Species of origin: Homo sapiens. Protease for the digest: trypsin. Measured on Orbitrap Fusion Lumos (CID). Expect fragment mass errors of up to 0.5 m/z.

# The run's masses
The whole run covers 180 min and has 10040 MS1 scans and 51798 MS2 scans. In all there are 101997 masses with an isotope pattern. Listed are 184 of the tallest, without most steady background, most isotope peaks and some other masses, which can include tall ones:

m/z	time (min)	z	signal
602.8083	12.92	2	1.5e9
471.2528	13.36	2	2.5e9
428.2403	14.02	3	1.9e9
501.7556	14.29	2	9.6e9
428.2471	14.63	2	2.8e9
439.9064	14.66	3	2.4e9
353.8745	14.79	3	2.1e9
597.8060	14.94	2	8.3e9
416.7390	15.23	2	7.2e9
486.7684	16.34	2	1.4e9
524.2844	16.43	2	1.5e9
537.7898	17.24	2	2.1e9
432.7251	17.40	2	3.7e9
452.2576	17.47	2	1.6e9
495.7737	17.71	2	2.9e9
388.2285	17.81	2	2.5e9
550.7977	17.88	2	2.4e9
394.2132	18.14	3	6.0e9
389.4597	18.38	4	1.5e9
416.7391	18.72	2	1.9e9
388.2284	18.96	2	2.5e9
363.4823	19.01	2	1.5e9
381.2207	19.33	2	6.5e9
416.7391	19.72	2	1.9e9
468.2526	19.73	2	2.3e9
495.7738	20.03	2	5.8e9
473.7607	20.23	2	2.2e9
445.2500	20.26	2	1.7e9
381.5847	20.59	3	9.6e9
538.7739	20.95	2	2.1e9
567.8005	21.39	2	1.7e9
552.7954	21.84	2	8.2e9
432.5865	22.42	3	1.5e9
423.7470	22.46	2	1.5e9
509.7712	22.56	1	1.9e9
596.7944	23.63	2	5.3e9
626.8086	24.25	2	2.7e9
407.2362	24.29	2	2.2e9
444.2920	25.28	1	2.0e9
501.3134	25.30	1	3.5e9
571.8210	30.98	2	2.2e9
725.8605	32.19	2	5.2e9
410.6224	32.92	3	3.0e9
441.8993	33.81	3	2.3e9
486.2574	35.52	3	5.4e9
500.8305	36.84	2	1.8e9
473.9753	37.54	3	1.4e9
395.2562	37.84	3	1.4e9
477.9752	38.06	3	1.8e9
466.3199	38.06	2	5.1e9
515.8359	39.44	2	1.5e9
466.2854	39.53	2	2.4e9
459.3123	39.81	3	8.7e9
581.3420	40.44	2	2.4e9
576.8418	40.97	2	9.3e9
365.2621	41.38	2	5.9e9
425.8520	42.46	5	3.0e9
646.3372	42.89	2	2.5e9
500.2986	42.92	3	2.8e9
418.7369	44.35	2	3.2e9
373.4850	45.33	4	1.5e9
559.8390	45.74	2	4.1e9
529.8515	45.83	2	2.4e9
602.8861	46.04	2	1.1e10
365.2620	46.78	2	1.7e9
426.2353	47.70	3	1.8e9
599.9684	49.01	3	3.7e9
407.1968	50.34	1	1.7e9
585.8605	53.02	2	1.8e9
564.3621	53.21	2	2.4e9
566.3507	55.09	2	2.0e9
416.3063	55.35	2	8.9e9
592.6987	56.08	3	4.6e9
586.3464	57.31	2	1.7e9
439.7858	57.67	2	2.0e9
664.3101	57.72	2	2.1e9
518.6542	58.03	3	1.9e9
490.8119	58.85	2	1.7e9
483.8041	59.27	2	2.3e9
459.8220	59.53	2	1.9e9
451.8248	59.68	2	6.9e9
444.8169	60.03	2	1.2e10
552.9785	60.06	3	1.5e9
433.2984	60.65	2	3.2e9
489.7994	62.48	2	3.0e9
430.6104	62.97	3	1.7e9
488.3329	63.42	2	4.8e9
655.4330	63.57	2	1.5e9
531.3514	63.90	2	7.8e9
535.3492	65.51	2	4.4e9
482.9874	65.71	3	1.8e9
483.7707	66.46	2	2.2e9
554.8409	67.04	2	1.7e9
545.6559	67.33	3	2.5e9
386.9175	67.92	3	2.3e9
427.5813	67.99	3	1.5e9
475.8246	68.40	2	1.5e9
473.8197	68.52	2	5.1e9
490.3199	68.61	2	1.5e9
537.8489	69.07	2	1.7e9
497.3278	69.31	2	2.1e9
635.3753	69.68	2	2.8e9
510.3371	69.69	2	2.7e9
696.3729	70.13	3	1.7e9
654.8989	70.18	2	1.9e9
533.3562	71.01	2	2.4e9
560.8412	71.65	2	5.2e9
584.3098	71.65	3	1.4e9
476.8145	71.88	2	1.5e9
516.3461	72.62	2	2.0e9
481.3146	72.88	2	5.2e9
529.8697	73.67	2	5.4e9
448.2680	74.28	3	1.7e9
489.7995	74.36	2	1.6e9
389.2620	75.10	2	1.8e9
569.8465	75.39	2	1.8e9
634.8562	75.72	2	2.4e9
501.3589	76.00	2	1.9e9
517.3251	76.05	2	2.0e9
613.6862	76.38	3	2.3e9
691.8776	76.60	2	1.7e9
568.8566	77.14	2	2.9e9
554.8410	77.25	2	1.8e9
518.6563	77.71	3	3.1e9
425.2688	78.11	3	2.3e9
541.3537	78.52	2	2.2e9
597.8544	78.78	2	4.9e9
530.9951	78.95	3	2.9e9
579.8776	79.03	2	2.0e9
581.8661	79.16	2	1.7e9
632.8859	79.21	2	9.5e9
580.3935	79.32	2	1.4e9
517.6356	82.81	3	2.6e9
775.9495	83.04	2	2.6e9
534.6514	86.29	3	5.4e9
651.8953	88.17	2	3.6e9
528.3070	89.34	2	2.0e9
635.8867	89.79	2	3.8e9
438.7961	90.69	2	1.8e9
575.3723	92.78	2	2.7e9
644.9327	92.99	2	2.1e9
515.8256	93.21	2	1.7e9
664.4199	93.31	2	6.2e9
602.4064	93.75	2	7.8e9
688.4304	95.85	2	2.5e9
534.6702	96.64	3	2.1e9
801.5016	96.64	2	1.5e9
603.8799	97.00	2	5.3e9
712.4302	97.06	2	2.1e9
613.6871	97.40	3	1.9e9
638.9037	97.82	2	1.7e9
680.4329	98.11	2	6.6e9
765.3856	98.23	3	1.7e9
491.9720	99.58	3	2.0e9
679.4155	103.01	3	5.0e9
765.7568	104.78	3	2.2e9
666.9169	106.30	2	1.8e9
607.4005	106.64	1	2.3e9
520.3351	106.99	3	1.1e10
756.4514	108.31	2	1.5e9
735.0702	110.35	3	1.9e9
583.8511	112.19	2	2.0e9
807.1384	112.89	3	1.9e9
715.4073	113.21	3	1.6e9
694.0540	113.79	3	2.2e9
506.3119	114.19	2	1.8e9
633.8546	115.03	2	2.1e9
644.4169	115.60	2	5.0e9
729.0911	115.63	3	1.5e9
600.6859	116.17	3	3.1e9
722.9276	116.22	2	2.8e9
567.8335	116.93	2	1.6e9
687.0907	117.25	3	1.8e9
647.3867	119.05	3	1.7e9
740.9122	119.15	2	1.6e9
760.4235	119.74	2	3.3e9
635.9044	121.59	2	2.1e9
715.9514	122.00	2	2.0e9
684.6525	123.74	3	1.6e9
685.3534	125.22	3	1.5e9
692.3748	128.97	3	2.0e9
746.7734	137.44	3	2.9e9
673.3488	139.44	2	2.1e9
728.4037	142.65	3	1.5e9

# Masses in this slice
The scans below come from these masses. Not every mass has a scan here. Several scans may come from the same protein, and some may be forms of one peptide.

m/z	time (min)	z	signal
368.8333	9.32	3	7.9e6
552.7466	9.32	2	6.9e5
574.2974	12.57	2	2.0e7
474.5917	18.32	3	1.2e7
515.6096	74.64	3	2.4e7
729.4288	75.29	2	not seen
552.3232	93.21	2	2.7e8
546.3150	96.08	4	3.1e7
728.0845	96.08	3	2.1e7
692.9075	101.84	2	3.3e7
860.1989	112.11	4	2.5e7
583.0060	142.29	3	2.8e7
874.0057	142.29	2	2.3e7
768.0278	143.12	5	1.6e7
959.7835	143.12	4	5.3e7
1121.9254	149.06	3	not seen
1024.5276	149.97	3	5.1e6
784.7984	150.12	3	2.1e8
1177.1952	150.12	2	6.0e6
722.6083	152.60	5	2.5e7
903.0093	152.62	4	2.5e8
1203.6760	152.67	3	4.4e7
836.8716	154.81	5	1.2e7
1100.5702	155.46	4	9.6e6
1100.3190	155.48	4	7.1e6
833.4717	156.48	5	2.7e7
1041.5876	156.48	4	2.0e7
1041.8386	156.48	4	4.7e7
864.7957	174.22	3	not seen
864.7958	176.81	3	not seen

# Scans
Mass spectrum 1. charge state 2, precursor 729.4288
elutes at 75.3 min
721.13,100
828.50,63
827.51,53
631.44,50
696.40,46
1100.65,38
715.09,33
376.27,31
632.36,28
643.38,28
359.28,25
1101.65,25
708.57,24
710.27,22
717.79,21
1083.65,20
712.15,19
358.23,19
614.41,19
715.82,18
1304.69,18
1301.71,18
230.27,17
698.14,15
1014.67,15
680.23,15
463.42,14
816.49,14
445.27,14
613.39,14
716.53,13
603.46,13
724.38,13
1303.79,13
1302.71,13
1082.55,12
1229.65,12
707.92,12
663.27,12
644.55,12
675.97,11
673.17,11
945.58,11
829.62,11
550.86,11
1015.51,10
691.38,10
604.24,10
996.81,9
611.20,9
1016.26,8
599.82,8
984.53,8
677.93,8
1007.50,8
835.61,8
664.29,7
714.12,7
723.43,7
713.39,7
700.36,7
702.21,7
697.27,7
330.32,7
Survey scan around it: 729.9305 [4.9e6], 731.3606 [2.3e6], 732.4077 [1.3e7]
Peaks accounted for: 376.27 y1 +K[TMT6plex], 643.38 y4 +PAV, 827.51 y6 +PS, 1100.65 y8 +SW, 550.86 y8++, 358.23 b1 +[TMT6plex]-Q, 445.27 b2 +S, 631.44 b3 +W, 1082.55 b8, 359.28 y1-NH3, 1083.65 y8-NH3, 613.39 b3-H2O, 330.32 a1, 603.46 a3, 700.36 a4, 644.55 y4 isotope, 1101.65 y8 isotope
Best match: [TMT6plex]-QSWPSPAVK[TMT6plex]
Est. probability: 0.98
From: Ankyrin repeat and LEM domain-containing protein 2 (ANKLE2, Q86XL3)

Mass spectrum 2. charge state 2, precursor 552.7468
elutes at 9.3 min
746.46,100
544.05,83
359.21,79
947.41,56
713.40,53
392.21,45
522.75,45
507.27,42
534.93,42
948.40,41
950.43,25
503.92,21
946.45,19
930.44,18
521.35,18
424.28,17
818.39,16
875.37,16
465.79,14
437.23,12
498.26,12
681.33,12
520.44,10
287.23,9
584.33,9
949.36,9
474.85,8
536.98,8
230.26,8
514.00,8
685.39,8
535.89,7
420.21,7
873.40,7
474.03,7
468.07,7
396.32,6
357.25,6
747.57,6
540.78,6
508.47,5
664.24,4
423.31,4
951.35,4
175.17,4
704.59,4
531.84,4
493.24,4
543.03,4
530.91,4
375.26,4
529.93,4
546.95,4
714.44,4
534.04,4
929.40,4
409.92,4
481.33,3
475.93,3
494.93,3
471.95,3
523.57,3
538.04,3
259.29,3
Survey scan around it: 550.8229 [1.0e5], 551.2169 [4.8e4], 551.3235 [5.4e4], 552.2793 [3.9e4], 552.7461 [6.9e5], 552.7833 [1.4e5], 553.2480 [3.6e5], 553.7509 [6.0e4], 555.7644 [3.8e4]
Peaks accounted for: 175.17 y1 +R, 392.21 y3 +C[Carbamidomethyl]G, 521.35 y4 +E, 681.33 y5 +C[Carbamidomethyl], 818.39 y6 +H, 287.23 b1 +[TMT6plex]-G, 424.28 b2 +H, 584.33 b3 +C[Carbamidomethyl], 713.40 b4 +E, 873.40 b5 +C[Carbamidomethyl], 437.23 b5++, 930.44 b6 +G, 465.79 b6++, 375.26 y3-NH3, 664.24 y5-NH3, 259.29 a1, 396.32 a2, 685.39 a4, 544.05 prec-H2O++, 714.44 b4 isotope
Best match: [TMT6plex]-GHC[Carbamidomethyl]EC[Carbamidomethyl]GR
Est. probability: 0.99
From: Integrin beta-4 (ITGB4, P16144)

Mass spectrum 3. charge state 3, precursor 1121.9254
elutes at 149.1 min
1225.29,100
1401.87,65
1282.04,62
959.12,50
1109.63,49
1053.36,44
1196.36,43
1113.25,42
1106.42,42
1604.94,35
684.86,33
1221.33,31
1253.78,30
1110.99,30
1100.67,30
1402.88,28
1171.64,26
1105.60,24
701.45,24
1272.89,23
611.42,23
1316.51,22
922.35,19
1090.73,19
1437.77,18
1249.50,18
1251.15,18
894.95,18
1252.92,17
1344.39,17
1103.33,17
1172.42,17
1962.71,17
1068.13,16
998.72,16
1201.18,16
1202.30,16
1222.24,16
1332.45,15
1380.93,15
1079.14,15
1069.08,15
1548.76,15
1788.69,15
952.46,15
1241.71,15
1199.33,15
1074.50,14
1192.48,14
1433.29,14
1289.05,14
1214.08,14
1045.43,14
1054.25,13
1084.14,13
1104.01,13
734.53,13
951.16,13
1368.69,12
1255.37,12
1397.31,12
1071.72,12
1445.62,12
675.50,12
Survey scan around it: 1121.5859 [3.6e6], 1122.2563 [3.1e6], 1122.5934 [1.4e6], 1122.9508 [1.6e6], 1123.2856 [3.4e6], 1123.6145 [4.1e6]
Peaks accounted for: 1401.87 y8, 701.45 y8++, 1071.72 y14++, 1192.48 y16++ +NQ, 1221.33 y17++ +G, 922.35 b6, 1368.69 b10, 684.86 b10++, 734.53 b11++ +V, 1402.88 y8 isotope
Best match: [TMT6plex]-GMMDEEGNQFVAYFLPVEETLK[TMT6plex]K[TMT6plex] isolated at M+1
Est. probability: 0.60
From: RNA polymerase II-associated factor 1 homolog (PAF1, Q8N7H5), if the peptide is right

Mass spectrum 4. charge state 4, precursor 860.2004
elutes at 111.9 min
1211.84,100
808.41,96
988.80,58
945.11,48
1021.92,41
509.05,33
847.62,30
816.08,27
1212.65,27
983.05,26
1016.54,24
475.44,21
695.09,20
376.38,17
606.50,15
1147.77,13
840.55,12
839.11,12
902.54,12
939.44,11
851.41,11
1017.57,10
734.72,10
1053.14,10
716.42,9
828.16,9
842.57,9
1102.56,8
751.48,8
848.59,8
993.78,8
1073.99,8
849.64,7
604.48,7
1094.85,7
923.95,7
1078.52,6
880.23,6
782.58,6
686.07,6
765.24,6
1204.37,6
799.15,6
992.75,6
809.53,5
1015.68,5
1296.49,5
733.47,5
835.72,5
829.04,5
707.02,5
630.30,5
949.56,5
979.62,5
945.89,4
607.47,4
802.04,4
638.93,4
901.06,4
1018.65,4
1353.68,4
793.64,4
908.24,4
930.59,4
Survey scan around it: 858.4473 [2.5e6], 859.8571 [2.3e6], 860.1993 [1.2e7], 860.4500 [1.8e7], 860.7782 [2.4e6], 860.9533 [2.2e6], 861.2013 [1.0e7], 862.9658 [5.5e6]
Peaks accounted for: 376.38 y1 +K[TMT6plex], 475.44 y2 +V
Best match: [TMT6plex]-VFSGSAVPAPEEESFEVWLEQATEIVK[TMT6plex] isolated at M+1
Est. probability: 0.30
From: Paraneoplastic antigen Ma2 (PNMA2, Q9UL42), if the peptide is right

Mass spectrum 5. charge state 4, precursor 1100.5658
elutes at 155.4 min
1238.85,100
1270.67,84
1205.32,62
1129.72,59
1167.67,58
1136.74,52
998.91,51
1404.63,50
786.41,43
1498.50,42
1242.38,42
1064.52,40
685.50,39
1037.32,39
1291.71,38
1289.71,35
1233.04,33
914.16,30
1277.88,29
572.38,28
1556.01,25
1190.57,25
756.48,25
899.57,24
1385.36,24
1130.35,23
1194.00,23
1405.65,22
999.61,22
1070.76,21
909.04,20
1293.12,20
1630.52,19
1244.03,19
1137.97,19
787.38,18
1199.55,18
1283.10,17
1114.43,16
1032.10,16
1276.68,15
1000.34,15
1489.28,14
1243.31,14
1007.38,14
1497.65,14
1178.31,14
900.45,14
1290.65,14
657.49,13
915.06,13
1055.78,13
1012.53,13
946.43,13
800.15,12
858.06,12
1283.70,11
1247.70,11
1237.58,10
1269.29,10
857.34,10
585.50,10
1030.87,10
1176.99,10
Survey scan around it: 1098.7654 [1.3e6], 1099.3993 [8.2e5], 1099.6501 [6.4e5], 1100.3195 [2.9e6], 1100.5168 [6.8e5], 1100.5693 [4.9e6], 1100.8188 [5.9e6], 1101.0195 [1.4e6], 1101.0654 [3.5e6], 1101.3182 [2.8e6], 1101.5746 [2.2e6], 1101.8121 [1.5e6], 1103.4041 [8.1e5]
Peaks accounted for: 572.38 y5, 685.50 y6 +L, 786.41 y7 +T, 899.57 y8 +L, 1012.53 y9 +L, 800.15 y12++ +DNK[TMT6plex], 914.16 y14++ +LD, 1007.38 y16++ +SV, 1064.52 y17++ +N[Deamidated], 1178.31 y19++ +NL, 1385.36 y22++ +WVE, 1498.50 y24++ +PE, 1556.01 y25++ +D, 1070.76 y26+++ +V, 657.49 b3 +[TMT6plex]-QWI, 756.48 b4 +V, 1190.57 b8, 1289.71 b9 +V, 1404.63 b10 +D, 1136.74 b17++, 1194.00 b18++ +N[Deamidated], 1237.58 b19++ +S, 1055.78 y17-H2O++, 787.38 y7 isotope, 900.45 y8 isotope, 1290.65 b9 isotope, 1405.65 b10 isotope
Best match: [TMT6plex]-QWIVFDGDVDPEWVENLN[Deamidated]SVLDDNK[TMT6plex]LLTLPNGER
Est. probability: 0.75
Competing matches: [TMT6plex]-QWIVFDGDVDPEWVEN[Deamidated]LNSVLDDNK[TMT6plex]LLTLPNGER (0.15); [TMT6plex]-QWIVFDGDVDPEWVENLNSVLDDN[Deamidated]K[TMT6plex]LLTLPNGER (0.05)
Same sequence; the site is what is uncertain.
From: Cytoplasmic dynein 1 heavy chain 1 (DYNC1H1, Q14204)

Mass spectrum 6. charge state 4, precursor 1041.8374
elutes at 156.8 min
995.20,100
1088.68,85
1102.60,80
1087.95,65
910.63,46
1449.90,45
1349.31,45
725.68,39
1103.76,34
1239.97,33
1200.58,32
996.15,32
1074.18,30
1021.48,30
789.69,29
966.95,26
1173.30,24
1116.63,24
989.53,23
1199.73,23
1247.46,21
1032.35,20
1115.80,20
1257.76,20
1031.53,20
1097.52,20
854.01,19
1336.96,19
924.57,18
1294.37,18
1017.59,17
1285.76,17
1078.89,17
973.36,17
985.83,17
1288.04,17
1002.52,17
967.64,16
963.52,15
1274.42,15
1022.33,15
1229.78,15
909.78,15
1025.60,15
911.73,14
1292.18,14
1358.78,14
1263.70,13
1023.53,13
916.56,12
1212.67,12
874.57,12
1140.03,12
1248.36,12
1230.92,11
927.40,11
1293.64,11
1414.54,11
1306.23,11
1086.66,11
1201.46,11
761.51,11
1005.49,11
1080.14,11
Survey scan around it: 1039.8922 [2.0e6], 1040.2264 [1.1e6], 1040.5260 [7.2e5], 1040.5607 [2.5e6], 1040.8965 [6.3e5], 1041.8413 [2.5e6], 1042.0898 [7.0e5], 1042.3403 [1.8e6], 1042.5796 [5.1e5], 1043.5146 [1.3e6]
Peaks accounted for: 761.51 y5, 874.57 y6 +I, 1102.60 y8 +PM, 995.20 y16++, 1229.78 y20++, 1414.54 y23++ +LQQ, 916.56 b6, 1086.66 b8 +GL, 1199.73 b9 +L, 789.69 b12++ +HLQ, 910.63 b14++ +QN, 1031.53 b16++ +IE, 1087.95 b17++ +I, 1257.76 b20++ +PEI, 725.68 b11++ or y11++, 1239.97 b31+++ or y9, 1449.90 y11 or b11, 1103.76 y8 isotope
Best match: [TMT6plex]-IAELEMGLLHLQQNIEIPEISLPIHPMITNVAK[TMT6plex] isolated at M+1
Est. probability: 0.95
From: Cytoplasmic dynein 1 heavy chain 1 (DYNC1H1, Q14204)

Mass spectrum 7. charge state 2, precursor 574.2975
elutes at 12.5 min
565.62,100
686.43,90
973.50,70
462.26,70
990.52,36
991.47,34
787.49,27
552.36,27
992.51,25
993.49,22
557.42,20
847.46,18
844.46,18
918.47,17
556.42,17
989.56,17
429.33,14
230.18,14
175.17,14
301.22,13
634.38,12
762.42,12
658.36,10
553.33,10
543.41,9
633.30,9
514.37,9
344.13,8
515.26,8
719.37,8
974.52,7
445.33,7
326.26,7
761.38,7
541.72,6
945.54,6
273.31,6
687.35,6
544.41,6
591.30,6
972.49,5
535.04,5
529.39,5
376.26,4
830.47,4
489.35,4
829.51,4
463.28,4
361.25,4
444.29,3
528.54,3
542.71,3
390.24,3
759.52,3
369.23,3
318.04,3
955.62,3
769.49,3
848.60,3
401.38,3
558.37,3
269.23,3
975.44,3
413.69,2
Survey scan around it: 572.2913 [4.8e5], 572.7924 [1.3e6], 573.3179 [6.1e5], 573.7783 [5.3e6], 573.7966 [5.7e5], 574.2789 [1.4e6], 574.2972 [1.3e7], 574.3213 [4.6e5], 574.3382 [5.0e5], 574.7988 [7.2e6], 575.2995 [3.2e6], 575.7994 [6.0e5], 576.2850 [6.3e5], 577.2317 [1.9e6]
Peaks accounted for: 175.17 y1 +R, 361.25 y3 +GE, 462.26 y4 +T, 591.30 y5 +E, 719.37 y6 +Q, 847.46 y7 +Q, 301.22 b1 +[TMT6plex]-A, 429.33 b2 +Q, 557.42 b3 +Q, 686.43 b4 +E, 787.49 b5 +T, 844.46 b6 +G, 973.50 b7 +E, 344.13 y3-NH3, 444.29 y4-H2O, 445.33 y4-NH3, 829.51 y7-H2O, 830.47 y7-NH3, 769.49 b5-H2O, 955.62 b7-H2O, 273.31 a1, 401.38 a2, 529.39 a3, 945.54 a7, 565.62 prec-H2O++, 463.28 y4 isotope, 558.37 b3 isotope, 687.35 b4 isotope, 848.60 y7 isotope, 974.52 b7 isotope
Best match: [TMT6plex]-AQQETGER
Est. probability: 0.99
From: Ankyrin repeat and LEM domain-containing protein 2 (ANKLE2, Q86XL3)

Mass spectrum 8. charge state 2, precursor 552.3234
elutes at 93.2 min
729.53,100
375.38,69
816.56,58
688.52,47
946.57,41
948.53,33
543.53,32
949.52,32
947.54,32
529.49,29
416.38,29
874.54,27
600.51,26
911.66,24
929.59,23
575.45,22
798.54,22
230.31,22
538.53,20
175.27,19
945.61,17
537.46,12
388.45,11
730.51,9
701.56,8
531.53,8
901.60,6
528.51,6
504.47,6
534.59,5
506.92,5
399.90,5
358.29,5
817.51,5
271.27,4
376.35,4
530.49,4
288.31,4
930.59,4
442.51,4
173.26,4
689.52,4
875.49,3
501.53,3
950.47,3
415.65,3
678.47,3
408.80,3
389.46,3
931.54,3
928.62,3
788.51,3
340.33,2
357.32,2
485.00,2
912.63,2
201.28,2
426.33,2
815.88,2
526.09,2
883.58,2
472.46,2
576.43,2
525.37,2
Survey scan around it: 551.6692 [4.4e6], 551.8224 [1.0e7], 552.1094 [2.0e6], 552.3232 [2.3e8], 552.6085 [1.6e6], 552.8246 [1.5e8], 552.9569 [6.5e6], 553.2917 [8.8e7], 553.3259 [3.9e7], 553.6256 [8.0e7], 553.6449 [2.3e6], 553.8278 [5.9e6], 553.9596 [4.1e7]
Peaks accounted for: 175.27 y1 +R, 288.31 y2 +I, 375.38 y3 +S, 504.47 y4 +E, 575.45 y5 +A, 688.52 y6 +L, 416.38 b1 +[TMT6plex]-W, 529.49 b2 +L, 600.51 b3 +A, 729.53 b4 +E, 816.56 b5 +S, 929.59 b6 +I, 271.27 y2-NH3, 357.32 y3-H2O, 358.29 y3-NH3, 798.54 b5-H2O, 911.66 b6-H2O, 388.45 a1, 501.53 a2, 701.56 a4, 543.53 prec-H2O++, 376.35 y3 isotope, 530.49 b2 isotope, 576.43 y5 isotope, 689.52 y6 isotope, 730.51 b4 isotope, 817.51 b5 isotope, 912.63 b6-H2O isotope, 930.59 b6 isotope
Best match: [TMT6plex]-WLAESIR
Est. probability: 0.85
Competing matches: [TMT6plex]-WLAESLR (0.15)
Mass alone cannot separate the I and L versions.
From: Paraneoplastic antigen Ma2 (PNMA2, Q9UL42) (or a close relative)

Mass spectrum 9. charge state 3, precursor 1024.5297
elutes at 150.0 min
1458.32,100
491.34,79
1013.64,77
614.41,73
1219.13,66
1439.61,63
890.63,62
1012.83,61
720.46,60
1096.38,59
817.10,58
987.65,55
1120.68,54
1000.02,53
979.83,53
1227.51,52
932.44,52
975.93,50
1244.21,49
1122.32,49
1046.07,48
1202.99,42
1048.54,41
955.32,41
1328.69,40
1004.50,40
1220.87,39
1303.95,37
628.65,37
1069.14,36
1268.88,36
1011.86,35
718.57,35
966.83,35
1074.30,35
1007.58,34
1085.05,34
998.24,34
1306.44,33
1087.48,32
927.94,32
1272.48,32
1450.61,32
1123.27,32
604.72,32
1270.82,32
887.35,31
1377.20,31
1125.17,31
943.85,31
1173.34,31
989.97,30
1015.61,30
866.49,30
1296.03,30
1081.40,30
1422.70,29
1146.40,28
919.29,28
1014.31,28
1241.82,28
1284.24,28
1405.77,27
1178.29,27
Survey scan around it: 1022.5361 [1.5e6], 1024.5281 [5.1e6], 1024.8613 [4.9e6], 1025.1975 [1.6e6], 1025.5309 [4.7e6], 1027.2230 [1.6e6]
Peaks accounted for: 1096.38 y7, 1227.51 y8 +M, 1439.61 y10 +PD, 720.46 y10++, 890.63 y13++ +INL, 955.32 y14++ +E, 1012.83 y15++ +D, 1272.48 y19++, 1328.69 y20++ +L, 1048.54 b6, 1405.77 b9 +DEI, 817.10 b11++ +NL, 1046.07 b15++, 1306.44 b17++ +K[TMT6plex]Y, 1422.70 y10-NH3, 1146.40 b7-NH3
Best match: [TMT6plex]-WLVLFC[Carbamidomethyl]DEINLPDMDK[TMT6plex]YGTQR
Est. probability: 0.99
From: Cytoplasmic dynein 1 heavy chain 1 (DYNC1H1, Q14204)

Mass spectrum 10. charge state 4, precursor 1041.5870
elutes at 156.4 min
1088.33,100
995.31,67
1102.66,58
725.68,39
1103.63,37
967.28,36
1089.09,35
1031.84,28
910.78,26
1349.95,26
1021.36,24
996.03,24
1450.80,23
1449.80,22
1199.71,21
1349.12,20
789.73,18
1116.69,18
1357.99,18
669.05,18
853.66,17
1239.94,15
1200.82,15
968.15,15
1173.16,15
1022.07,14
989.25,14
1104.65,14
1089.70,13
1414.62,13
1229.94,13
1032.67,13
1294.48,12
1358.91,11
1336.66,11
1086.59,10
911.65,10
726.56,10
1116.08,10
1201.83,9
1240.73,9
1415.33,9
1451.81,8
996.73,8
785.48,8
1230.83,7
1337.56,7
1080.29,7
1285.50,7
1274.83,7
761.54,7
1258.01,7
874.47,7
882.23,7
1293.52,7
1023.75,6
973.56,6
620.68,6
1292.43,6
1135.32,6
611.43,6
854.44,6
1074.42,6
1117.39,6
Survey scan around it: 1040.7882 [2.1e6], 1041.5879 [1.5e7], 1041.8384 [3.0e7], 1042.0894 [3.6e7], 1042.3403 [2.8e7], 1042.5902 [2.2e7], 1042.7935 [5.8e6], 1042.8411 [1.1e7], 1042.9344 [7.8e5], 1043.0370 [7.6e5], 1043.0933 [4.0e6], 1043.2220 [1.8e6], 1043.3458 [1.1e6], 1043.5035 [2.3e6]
Peaks accounted for: 761.54 y5, 874.47 y6 +I, 1102.66 y8 +PM, 882.23 y14++, 995.31 y16++ +PE, 1116.08 y18++ +EI, 1173.16 y19++ +I, 1229.94 y20++ +N, 1414.62 y23++ +LQQ, 785.48 b5, 973.56 b7 +MG, 1086.59 b8 +L, 1199.71 b9 +L, 1336.66 b10 +H, 669.05 b10++, 789.73 b12++ +LQ, 853.66 b13++ +Q, 910.78 b14++ +N, 967.28 b15++ +I, 1031.84 b16++ +E, 1088.33 b17++ +I, 725.68 b11++ or y11++, 1357.99 y22++ or b22++, 1449.80 b11 or y11, 1103.63 y8 isotope, 1200.82 b9 isotope, 1337.56 b10 isotope
Best match: [TMT6plex]-IAELEMGLLHLQQNIEIPEISLPIHPMITNVAK[TMT6plex]
Est. probability: 0.99
From: Cytoplasmic dynein 1 heavy chain 1 (DYNC1H1, Q14204)

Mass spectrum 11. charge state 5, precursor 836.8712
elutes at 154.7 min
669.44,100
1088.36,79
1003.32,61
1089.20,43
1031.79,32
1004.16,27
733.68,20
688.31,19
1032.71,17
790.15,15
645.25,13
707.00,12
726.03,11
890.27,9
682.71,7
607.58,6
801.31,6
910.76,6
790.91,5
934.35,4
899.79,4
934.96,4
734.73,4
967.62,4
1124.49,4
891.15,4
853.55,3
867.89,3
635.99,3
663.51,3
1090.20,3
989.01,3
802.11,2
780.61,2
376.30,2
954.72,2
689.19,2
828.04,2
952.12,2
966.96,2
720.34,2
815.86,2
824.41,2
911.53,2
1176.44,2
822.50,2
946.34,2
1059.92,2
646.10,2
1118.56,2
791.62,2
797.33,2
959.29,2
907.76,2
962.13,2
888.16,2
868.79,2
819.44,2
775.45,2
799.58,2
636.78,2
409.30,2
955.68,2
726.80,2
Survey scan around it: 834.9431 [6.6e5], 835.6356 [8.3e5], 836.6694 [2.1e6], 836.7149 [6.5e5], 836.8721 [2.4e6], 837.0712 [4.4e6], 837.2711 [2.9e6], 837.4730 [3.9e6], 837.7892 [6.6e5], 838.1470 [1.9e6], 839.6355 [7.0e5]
Peaks accounted for: 376.30 y1 +K[TMT6plex], 733.68 y11++, 790.15 y12++ +L, 890.27 y14++ +IS, 1003.32 y16++ +PE, 707.00 y17+++ +I, 853.55 b13++, 1031.79 b16++ +NIE, 1088.36 b17++ +I
Best match: [TMT6plex]-IAELEMGLLHLQQNIEIPEISLPIHPM[Oxidation]ITNVAK[TMT6plex] isolated at M+1
Est. probability: 0.85
From: Cytoplasmic dynein 1 heavy chain 1 (DYNC1H1, Q14204)

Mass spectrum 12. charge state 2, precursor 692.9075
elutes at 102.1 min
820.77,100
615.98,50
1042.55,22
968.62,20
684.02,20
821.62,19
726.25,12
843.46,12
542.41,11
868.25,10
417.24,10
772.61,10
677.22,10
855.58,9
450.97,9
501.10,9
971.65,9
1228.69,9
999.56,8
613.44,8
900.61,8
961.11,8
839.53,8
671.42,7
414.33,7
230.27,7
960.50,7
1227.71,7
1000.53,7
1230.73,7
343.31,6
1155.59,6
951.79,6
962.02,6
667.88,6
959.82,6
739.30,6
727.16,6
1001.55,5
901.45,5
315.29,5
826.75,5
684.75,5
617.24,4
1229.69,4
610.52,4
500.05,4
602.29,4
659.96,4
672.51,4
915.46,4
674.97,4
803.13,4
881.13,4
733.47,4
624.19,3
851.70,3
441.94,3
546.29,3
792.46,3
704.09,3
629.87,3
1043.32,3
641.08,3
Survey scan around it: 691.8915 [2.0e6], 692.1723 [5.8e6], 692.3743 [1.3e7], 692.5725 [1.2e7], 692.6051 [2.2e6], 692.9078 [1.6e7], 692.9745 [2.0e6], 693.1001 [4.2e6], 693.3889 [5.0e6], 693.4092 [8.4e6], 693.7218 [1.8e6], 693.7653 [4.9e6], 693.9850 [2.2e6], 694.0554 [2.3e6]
Peaks accounted for: 417.24 y4, 546.29 y5 +E, 772.61 y7 +LL, 843.46 y8 +A, 971.65 y9 +Q, 1042.55 y10 +A, 343.31 b1 +[TMT6plex]-L, 414.33 b2 +A, 542.41 b3 +Q, 613.44 b4 +A, 839.53 b6 +LL, 968.62 b7 +E, 315.29 a1, 684.02 prec-H2O++
Best match: [TMT6plex]-LAQALLEQGGR
Est. probability: 0.99
From: Ankyrin repeat and LEM domain-containing protein 2 (ANKLE2, Q86XL3)

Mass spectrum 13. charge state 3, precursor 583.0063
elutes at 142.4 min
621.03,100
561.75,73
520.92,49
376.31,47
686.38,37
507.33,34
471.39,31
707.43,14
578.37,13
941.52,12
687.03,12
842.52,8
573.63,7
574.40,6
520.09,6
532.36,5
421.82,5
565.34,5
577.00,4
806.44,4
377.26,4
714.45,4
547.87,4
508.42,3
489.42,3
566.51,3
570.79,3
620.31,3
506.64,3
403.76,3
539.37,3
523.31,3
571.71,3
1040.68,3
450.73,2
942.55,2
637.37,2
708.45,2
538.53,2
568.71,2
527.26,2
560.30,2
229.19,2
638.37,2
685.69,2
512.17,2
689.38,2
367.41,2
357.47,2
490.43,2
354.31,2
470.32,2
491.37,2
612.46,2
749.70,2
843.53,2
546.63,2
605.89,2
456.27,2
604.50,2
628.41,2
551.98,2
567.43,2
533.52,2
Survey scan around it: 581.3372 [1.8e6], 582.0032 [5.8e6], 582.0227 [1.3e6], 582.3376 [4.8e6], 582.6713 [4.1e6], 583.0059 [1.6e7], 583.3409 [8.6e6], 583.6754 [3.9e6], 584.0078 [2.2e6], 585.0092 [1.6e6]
Peaks accounted for: 376.31 y1 +K[TMT6plex], 507.33 y2 +M, 578.37 y3 +A, 707.43 y4 +E, 806.44 y5 +V, 403.76 y5++, 714.45 b4, 842.52 b5 +Q, 421.82 b5++, 941.52 b6 +V, 471.39 b6++, 1040.68 b7 +V, 520.92 b7++, 621.03 b9++ +EA, 686.38 b10++ +M, 489.42 y2-H2O, 377.26 y1 isotope, 508.42 y2 isotope, 708.45 y4 isotope, 843.53 b5 isotope, 942.55 b6 isotope
Best match: [TMT6plex]-EELLQVVEAMK[TMT6plex]
Est. probability: 0.99
From: Kinesin-like protein KIF20A (KIF20A, O95235)

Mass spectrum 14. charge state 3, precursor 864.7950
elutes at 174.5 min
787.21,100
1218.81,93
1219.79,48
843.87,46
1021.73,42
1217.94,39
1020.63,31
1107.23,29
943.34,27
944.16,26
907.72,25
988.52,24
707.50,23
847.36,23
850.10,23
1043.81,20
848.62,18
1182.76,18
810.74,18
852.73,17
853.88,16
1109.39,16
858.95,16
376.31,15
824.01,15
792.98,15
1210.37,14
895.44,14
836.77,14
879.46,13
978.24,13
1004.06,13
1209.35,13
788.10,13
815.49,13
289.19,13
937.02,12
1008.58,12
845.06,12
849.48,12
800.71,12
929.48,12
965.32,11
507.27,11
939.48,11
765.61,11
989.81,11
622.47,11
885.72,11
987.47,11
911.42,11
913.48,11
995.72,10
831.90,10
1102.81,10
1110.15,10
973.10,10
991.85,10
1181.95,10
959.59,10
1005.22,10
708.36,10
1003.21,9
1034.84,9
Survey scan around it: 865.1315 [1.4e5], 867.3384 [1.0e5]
Peaks accounted for: none made
Best match: no confident match

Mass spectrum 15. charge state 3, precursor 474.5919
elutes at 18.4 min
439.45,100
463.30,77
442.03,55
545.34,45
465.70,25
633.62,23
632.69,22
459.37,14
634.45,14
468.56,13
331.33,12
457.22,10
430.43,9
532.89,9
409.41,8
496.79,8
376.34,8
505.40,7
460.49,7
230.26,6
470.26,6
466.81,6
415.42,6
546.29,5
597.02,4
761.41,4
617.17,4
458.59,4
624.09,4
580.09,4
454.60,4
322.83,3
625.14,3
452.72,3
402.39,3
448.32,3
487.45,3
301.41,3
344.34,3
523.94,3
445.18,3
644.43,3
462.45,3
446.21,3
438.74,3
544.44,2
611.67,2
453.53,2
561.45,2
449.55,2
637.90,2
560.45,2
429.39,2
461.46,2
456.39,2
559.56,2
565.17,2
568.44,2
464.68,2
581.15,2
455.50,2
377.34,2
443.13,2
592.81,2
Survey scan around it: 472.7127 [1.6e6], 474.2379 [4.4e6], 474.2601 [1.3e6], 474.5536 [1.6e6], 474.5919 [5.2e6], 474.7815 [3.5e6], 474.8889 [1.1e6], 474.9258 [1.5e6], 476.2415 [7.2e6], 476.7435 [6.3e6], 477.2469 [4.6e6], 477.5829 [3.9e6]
Peaks accounted for: 376.34 y1 +K[TMT6plex], 505.40 y2 +E, 331.33 y3++ +R, 439.45 y5++ +SE, 496.79 y6++ +D, 561.45 y7++ +E, 301.41 b1 +[TMT6plex]-A, 545.34 b3 +ED, 761.41 b5 +SE, 459.37 b6++ +R, 644.43 y3-NH3, 402.39 a2, 430.43 b2 or y5-H2O++, 468.56 prec-H2O+++, 377.34 y1 isotope, 546.29 b3 isotope
Best match: [TMT6plex]-AEDSEREK[TMT6plex]
Est. probability: 0.99
From: Mitochondrial potassium channel (CCDC51, Q96ER9)

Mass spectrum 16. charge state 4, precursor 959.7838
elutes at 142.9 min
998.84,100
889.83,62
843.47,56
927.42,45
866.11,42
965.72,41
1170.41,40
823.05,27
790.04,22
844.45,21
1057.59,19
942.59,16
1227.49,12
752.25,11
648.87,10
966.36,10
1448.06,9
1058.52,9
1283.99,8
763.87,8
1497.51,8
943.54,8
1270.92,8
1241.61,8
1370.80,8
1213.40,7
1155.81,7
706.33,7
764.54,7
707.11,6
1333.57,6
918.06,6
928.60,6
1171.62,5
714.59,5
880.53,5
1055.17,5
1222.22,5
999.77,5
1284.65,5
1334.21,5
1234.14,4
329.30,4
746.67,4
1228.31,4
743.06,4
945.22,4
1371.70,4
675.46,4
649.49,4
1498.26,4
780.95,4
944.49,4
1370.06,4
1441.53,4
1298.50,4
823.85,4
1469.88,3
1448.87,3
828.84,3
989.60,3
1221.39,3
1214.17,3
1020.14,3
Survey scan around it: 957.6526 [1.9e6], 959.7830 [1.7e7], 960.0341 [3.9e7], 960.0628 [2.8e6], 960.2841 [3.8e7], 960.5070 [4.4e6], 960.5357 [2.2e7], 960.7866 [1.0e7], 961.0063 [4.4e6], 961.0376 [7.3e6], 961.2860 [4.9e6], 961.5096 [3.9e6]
Peaks accounted for: 675.46 y7, 843.47 y9 +PA, 942.59 y10 +V, 1057.59 y11 +D, 1241.61 y13 +AI, 1370.80 y14 +E, 1469.88 y15 +V, 1155.81 y20++, 1213.40 y21++ +D, 1270.92 y22++ +D, 1441.53 y25++ +PED, 329.30 b1 +[TMT6plex]-V, 648.87 b9++, 763.87 b11++ +DD, 752.25 b15+++, 790.04 b16+++ +L, 823.05 b17+++ +V, 1298.50 b18++ +E, 866.11 b18+++, 889.83 b19+++ +A, 927.42 b20+++ +I, 1448.06 b21++ +D, 965.72 b21+++, 1497.51 b22++ +V, 998.84 b22+++, 1170.41 y12 or y30+++, 844.45 y9 isotope, 943.54 y10 isotope, 1058.52 y11 isotope, 1371.70 y14 isotope
Best match: [TMT6plex]-VPLFIRPEDDDEK[TMT6plex]QLLVEAIDVPAGTATLGR
Est. probability: 0.99
From: Integrin beta-4 (ITGB4, P16144)

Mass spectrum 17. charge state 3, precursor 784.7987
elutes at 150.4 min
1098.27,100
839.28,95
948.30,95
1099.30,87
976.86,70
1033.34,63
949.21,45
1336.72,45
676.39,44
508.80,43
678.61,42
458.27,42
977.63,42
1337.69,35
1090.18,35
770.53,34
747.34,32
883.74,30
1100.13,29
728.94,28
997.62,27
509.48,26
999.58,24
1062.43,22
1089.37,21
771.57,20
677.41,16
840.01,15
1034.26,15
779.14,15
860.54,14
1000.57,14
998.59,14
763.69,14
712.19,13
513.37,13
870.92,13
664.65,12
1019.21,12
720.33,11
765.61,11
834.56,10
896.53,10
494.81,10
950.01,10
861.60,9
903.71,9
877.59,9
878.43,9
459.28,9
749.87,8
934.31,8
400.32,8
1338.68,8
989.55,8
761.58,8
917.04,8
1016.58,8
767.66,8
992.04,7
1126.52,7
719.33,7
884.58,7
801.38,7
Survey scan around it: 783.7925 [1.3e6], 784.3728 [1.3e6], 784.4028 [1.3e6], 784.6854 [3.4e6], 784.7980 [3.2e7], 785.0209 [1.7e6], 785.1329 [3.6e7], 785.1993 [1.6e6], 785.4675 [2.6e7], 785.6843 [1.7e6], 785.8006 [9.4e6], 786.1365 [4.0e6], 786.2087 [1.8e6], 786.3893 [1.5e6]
Peaks accounted for: 458.27 y4, 896.53 y8, 997.62 y9 +T, 1126.52 y10 +E, 1336.72 y12 +PL, 839.28 y15++ +ALR, 903.71 y16++ +E, 400.32 b2 +[TMT6plex]-GI, 676.39 b4 +FE, 860.54 b6 +AL, 1016.58 b7 +R, 508.80 b7++, 678.61 b10++ +PLE, 728.94 b11++ +T, 883.74 b14++ +LPV, 948.30 b15++ +E, 999.58 b7-NH3, 719.33 a5, 747.34 b5 or y13++, 976.86 b16++ or y17++, 1033.34 b17++ or y18++, 779.14 prec-H2O+++, 459.28 y4 isotope, 677.41 b4 isotope, 861.60 b6 isotope, 1000.57 b7-NH3 isotope, 1337.69 y12 isotope
Best match: [TMT6plex]-GIFEALRPLETLPVEGLIR
Est. probability: 0.99
From: Cytoplasmic dynein 1 heavy chain 1 (DYNC1H1, Q14204)

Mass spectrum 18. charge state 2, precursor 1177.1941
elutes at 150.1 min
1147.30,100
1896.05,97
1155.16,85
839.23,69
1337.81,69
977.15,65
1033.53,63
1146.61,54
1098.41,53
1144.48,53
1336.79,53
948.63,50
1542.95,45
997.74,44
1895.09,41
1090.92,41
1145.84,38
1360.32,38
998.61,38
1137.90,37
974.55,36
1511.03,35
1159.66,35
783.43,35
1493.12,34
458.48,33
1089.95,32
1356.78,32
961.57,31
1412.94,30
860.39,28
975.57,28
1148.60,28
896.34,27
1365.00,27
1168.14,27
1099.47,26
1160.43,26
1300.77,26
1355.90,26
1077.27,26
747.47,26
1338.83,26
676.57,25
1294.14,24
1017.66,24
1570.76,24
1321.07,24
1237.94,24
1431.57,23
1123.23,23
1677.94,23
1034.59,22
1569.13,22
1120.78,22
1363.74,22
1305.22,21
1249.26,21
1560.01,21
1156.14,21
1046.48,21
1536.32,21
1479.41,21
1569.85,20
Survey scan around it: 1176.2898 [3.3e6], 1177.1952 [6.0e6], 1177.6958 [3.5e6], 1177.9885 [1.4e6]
Peaks accounted for: 458.48 y4, 783.43 y7 +PVE, 997.74 y9 +TL, 1336.79 y12 +PLE, 839.23 y15++ +ALR, 977.15 y17++ +FE, 676.57 b4, 747.47 b5 +A, 860.39 b6 +L, 1355.90 b10, 1569.85 b12 +TL, 1895.09 b15 +PVE, 1337.81 b10-H2O, 1338.83 b10-H2O isotope, 1570.76 b12 isotope
Best match: [TMT6plex]-GIFEALRPLETLPVEGLIR isolated at M+1
Est. probability: 0.99
From: Cytoplasmic dynein 1 heavy chain 1 (DYNC1H1, Q14204)

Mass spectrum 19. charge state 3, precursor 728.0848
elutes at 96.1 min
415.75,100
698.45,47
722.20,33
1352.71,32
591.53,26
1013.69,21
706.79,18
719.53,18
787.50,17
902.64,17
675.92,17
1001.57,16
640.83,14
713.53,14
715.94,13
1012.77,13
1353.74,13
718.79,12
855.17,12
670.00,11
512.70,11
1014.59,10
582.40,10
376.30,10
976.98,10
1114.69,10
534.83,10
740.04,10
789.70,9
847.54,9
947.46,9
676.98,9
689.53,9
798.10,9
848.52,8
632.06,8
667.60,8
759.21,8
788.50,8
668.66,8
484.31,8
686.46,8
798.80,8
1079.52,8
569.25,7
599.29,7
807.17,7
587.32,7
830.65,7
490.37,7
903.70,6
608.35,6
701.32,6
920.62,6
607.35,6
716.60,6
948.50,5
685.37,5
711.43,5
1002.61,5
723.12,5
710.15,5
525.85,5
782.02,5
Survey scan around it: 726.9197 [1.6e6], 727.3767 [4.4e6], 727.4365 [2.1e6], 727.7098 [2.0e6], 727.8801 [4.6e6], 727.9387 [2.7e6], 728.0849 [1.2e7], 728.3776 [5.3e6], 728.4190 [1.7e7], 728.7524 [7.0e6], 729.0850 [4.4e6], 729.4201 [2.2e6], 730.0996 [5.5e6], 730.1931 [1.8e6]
Peaks accounted for: 686.46 y6, 787.50 y7 +T, 902.64 y8 +D, 1001.57 y9 +V, 1114.69 y10 +I, 608.35 y11++ +T, 1352.71 y12 +H, 830.65 b3 +[TMT6plex]-K[TMT6plex]QD, 415.75 b3++, 534.83 b5++ +HT, 591.53 b6++ +I, 640.83 b7++ +V, 698.45 b8++ +D, 855.17 b11++ +TVL, 920.62 b12++ +M, 689.53 b8-H2O++, 740.04 b9-H2O++, 789.70 b10-H2O++ or y14-H2O++, 722.20 prec-H2O+++, 788.50 y7 isotope, 903.70 y8 isotope, 1002.61 y9 isotope, 1353.74 y12 isotope
Best match: [TMT6plex]-K[TMT6plex]QDHTIVDTVLMAPR
Est. probability: 0.99
From: Integrin beta-4 (ITGB4, P16144)

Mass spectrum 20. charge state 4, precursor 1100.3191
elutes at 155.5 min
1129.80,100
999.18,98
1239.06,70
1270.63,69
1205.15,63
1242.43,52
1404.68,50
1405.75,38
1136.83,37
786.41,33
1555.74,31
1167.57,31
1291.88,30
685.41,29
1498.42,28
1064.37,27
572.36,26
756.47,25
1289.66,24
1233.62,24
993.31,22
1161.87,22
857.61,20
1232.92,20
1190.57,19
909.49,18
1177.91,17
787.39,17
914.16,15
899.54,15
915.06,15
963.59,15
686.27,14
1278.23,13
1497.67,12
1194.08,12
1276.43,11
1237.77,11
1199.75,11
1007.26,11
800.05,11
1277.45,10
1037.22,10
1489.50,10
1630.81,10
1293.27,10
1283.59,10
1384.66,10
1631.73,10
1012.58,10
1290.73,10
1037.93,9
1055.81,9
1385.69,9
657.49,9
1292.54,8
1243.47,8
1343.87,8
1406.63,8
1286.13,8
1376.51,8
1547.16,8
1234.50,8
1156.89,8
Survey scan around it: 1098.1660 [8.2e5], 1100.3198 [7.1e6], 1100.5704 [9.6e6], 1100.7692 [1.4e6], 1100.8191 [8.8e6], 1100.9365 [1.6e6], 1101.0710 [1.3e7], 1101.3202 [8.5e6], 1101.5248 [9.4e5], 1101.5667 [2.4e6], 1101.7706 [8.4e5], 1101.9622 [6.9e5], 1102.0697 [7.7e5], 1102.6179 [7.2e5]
Peaks accounted for: 572.36 y5, 685.41 y6 +L, 786.41 y7 +T, 899.54 y8 +L, 1012.58 y9 +L, 800.05 y12++ +DNK[TMT6plex], 857.61 y13++ +D, 914.16 y14++ +L, 963.59 y15++ +V, 1007.26 y16++ +S, 1177.91 y19++ +NLN, 1242.43 y20++ +E, 1291.88 y21++ +V, 1384.66 y22++ +W, 1497.67 y24++ +PE, 999.18 y24+++, 1555.74 y25++ +D, 657.49 b3 +[TMT6plex]-QWI, 756.47 b4 +V, 1190.57 b8, 1289.66 b9 +V, 1404.68 b10 +D, 1630.81 b12 +PE, 1136.83 b17++, 686.27 y6 isotope, 787.39 y7 isotope, 1290.73 b9 isotope, 1405.75 b10 isotope, 1631.73 b12 isotope
Best match: [TMT6plex]-QWIVFDGDVDPEWVENLNSVLDDNK[TMT6plex]LLTLPNGER
Est. probability: 0.99
From: Cytoplasmic dynein 1 heavy chain 1 (DYNC1H1, Q14204)

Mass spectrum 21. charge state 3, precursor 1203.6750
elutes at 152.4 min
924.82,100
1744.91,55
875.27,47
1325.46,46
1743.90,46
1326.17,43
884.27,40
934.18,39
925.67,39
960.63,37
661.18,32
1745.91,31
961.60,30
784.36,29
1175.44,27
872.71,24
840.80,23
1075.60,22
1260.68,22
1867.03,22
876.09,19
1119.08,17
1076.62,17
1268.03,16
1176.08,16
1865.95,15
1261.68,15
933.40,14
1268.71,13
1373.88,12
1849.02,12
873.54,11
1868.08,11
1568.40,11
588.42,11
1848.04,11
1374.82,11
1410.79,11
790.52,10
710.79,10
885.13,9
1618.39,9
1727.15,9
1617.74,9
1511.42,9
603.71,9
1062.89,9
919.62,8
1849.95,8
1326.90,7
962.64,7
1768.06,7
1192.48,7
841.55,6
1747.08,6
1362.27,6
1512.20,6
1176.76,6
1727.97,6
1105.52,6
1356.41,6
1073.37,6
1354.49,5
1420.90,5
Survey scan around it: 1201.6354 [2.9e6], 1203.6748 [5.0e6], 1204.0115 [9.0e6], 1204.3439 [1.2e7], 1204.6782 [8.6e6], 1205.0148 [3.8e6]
Peaks accounted for: 588.42 y3 +LVK[TMT6plex], 790.52 y5 +SD, 960.63 y7 +GI, 1075.60 y8 +N[Deamidated], 1260.68 y10 +GQ, 1373.88 y11 +L, 1743.90 y14 +PC[Carbamidomethyl]I, 872.71 y14++, 603.71 b7++, 661.18 b8++ +D, 710.79 b9++ +V, 784.36 b10++ +F, 840.80 b11++ +L, 884.27 b12++ +S, 1865.95 b13 +V, 933.40 b13++, 1119.08 b16++ +PC[Carbamidomethyl]I, 1175.44 b17++ +L, 1268.03 b19++ +GQ, 1325.46 b20++ +N[Deamidated], 1511.42 b24++, 1617.74 b26++ +LV, 1848.04 b13-H2O, 924.82 b13-H2O++, 1076.62 y8 isotope, 1261.68 y10 isotope, 1374.82 y11 isotope, 1744.91 y14 isotope, 1849.02 b13-H2O isotope, 1867.03 b13 isotope
Best match: [TMT6plex]-GLYGIK[TMT6plex]DDVFLSVPC[Carbamidomethyl]ILGQN[Deamidated]GISDLVK[TMT6plex]
Est. probability: 0.98
From: L-lactate dehydrogenase A chain (LDHA, P00338)

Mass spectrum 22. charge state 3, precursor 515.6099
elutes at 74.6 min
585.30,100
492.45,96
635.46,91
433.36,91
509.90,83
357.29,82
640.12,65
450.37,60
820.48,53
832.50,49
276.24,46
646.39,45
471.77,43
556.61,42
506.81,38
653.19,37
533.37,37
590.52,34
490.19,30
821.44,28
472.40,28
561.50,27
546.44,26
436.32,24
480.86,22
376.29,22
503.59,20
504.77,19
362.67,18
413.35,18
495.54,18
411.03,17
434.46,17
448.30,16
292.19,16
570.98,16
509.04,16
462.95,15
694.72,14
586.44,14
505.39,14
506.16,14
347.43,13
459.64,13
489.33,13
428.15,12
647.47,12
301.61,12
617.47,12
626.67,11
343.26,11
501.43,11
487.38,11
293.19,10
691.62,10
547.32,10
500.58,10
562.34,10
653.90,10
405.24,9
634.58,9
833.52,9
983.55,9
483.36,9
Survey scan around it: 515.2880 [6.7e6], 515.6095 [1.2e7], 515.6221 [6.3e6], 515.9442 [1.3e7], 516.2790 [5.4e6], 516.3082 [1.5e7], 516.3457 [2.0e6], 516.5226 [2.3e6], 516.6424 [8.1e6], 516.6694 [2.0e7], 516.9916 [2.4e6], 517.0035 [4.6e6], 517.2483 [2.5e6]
Peaks accounted for: 376.29 y1 +K[TMT6plex], 433.36 y2 +G, 561.50 y3 +Q, 362.67 y4++ +Y, 436.32 y5++ +F, 585.30 b7++, 646.39 a3, 556.61 b6++ or y7-H2O++, 509.90 prec-H2O+++, 434.46 y2 isotope, 562.34 y3 isotope
Best match: [TMT6plex]-WEEFYQGK[TMT6plex]
Est. probability: 0.99
From: Bromodomain adjacent to zinc finger domain protein 2A (BAZ2A, Q9UIF9)

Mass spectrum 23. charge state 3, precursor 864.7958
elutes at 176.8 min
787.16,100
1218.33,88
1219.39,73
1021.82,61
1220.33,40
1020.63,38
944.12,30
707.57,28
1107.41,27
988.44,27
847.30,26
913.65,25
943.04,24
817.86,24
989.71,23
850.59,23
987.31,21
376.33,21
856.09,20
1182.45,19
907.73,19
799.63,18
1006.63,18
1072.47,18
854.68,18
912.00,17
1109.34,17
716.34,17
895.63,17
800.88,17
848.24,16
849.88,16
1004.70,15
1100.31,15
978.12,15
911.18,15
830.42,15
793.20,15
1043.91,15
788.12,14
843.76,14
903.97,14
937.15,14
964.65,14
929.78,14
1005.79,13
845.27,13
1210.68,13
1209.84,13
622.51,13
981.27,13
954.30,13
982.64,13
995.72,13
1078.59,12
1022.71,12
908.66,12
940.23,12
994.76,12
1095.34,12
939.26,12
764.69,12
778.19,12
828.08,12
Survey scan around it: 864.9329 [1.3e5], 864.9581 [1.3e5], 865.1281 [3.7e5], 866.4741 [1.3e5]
Peaks accounted for: 376.33 y1 +K[TMT6plex], 707.57 y4 +SIM, 907.73 y6 +AE, 1020.63 y7 +L, 764.69 y12++, 793.20 y13++ +G, 849.88 y14++ +I, 1021.82 y17++ +SWA, 1072.47 y18++ +T, 895.63 b6, 787.16 b13++, 843.76 b14++ +L, 987.31 b17++ +AES, 1043.91 b18++ +I, 1109.34 b19++ +M, 1210.68 y9-H2O, 978.12 y16++ or b17-H2O++, 908.66 y6 isotope
Best match: [TMT6plex]-GYTSWAIGLSVADLAESIMK[TMT6plex] plus a sodium ion in place of a proton (+21.982 Da), site not determined
Est. probability: 0.40
From: L-lactate dehydrogenase A chain (LDHA, P00338), if the peptide is right

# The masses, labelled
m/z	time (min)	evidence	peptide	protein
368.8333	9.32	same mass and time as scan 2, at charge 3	[TMT6plex]-GHC[Carbamidomethyl]EC[Carbamidomethyl]GR	ITGB4
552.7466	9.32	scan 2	[TMT6plex]-GHC[Carbamidomethyl]EC[Carbamidomethyl]GR	ITGB4
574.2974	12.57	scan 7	[TMT6plex]-AQQETGER	ANKLE2
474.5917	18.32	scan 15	[TMT6plex]-AEDSEREK[TMT6plex]	CCDC51
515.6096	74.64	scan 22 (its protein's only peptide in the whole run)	[TMT6plex]-WEEFYQGK[TMT6plex]	BAZ2A (rests on one peptide)
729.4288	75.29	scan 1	[TMT6plex]-QSWPSPAVK[TMT6plex]	ANKLE2
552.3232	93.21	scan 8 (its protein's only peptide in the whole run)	[TMT6plex]-WLAESIR	PNMA2 (or a close relative) (rests on one peptide)
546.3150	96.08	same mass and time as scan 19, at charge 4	[TMT6plex]-K[TMT6plex]QDHTIVDTVLMAPR	ITGB4
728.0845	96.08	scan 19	[TMT6plex]-K[TMT6plex]QDHTIVDTVLMAPR	ITGB4
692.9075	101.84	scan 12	[TMT6plex]-LAQALLEQGGR	ANKLE2
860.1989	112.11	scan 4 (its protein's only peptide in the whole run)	[TMT6plex]-VFSGSAVPAPEEESFEVWLEQATEIVK[TMT6plex] isolated at M+1 (only a guess)	PNMA2, if the peptide is right (rests on one peptide)
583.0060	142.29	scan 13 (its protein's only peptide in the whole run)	[TMT6plex]-EELLQVVEAMK[TMT6plex]	KIF20A (rests on one peptide)
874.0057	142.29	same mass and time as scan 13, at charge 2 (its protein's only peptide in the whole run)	[TMT6plex]-EELLQVVEAMK[TMT6plex]	KIF20A (rests on one peptide)
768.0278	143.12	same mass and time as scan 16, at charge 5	[TMT6plex]-VPLFIRPEDDDEK[TMT6plex]QLLVEAIDVPAGTATLGR	ITGB4
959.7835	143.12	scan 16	[TMT6plex]-VPLFIRPEDDDEK[TMT6plex]QLLVEAIDVPAGTATLGR	ITGB4
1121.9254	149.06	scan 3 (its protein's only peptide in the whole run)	[TMT6plex]-GMMDEEGNQFVAYFLPVEETLK[TMT6plex]K[TMT6plex] isolated at M+1 (uncertain)	PAF1, if the peptide is right (rests on one peptide)
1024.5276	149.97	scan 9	[TMT6plex]-WLVLFC[Carbamidomethyl]DEINLPDMDK[TMT6plex]YGTQR	DYNC1H1
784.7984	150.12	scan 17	[TMT6plex]-GIFEALRPLETLPVEGLIR	DYNC1H1
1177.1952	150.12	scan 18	[TMT6plex]-GIFEALRPLETLPVEGLIR isolated at M+1	DYNC1H1
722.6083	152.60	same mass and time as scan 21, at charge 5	[TMT6plex]-GLYGIK[TMT6plex]DDVFLSVPC[Carbamidomethyl]ILGQN[Deamidated]GISDLVK[TMT6plex]	LDHA
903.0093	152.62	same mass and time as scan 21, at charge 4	[TMT6plex]-GLYGIK[TMT6plex]DDVFLSVPC[Carbamidomethyl]ILGQN[Deamidated]GISDLVK[TMT6plex]	LDHA
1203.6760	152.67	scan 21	[TMT6plex]-GLYGIK[TMT6plex]DDVFLSVPC[Carbamidomethyl]ILGQN[Deamidated]GISDLVK[TMT6plex]	LDHA
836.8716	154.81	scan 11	[TMT6plex]-IAELEMGLLHLQQNIEIPEISLPIHPM[Oxidation]ITNVAK[TMT6plex] isolated at M+1	DYNC1H1
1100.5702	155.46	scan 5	[TMT6plex]-QWIVFDGDVDPEWVENLN[Deamidated]SVLDDNK[TMT6plex]LLTLPNGER (site uncertain)	DYNC1H1
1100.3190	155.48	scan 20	[TMT6plex]-QWIVFDGDVDPEWVENLNSVLDDNK[TMT6plex]LLTLPNGER	DYNC1H1
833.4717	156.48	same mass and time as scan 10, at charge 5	[TMT6plex]-IAELEMGLLHLQQNIEIPEISLPIHPMITNVAK[TMT6plex]	DYNC1H1
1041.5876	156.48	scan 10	[TMT6plex]-IAELEMGLLHLQQNIEIPEISLPIHPMITNVAK[TMT6plex]	DYNC1H1
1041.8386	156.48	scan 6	[TMT6plex]-IAELEMGLLHLQQNIEIPEISLPIHPMITNVAK[TMT6plex] isolated at M+1	DYNC1H1
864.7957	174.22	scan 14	unknown	-
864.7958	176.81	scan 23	[TMT6plex]-GYTSWAIGLSVADLAESIMK[TMT6plex] with a sodium ion in place of a proton (+21.982 Da); the site is not settled (only a guess)	LDHA, if the peptide is right

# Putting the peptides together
- Scans 1, 7 and 12: 3 peptides of Ankyrin repeat and LEM domain-containing protein 2 (ANKLE2, Q86XL3). These scans cover residues 106-116, 612-619 and 871-879 of its 938 residues.
- Scans 2, 16 and 19: 3 peptides of Integrin beta-4 (ITGB4, P16144). These scans cover residues 594-600, 878-892 and 946-976 of its 1822 residues.
- Scans 5, 6, 9, 10, 11, 17, 18 and 20: 4 peptides of Cytoplasmic dynein 1 heavy chain 1 (DYNC1H1, Q14204). These scans cover residues 186-218, 2299-2332, 2658-2678 and 2805-2823 of its 4646 residues.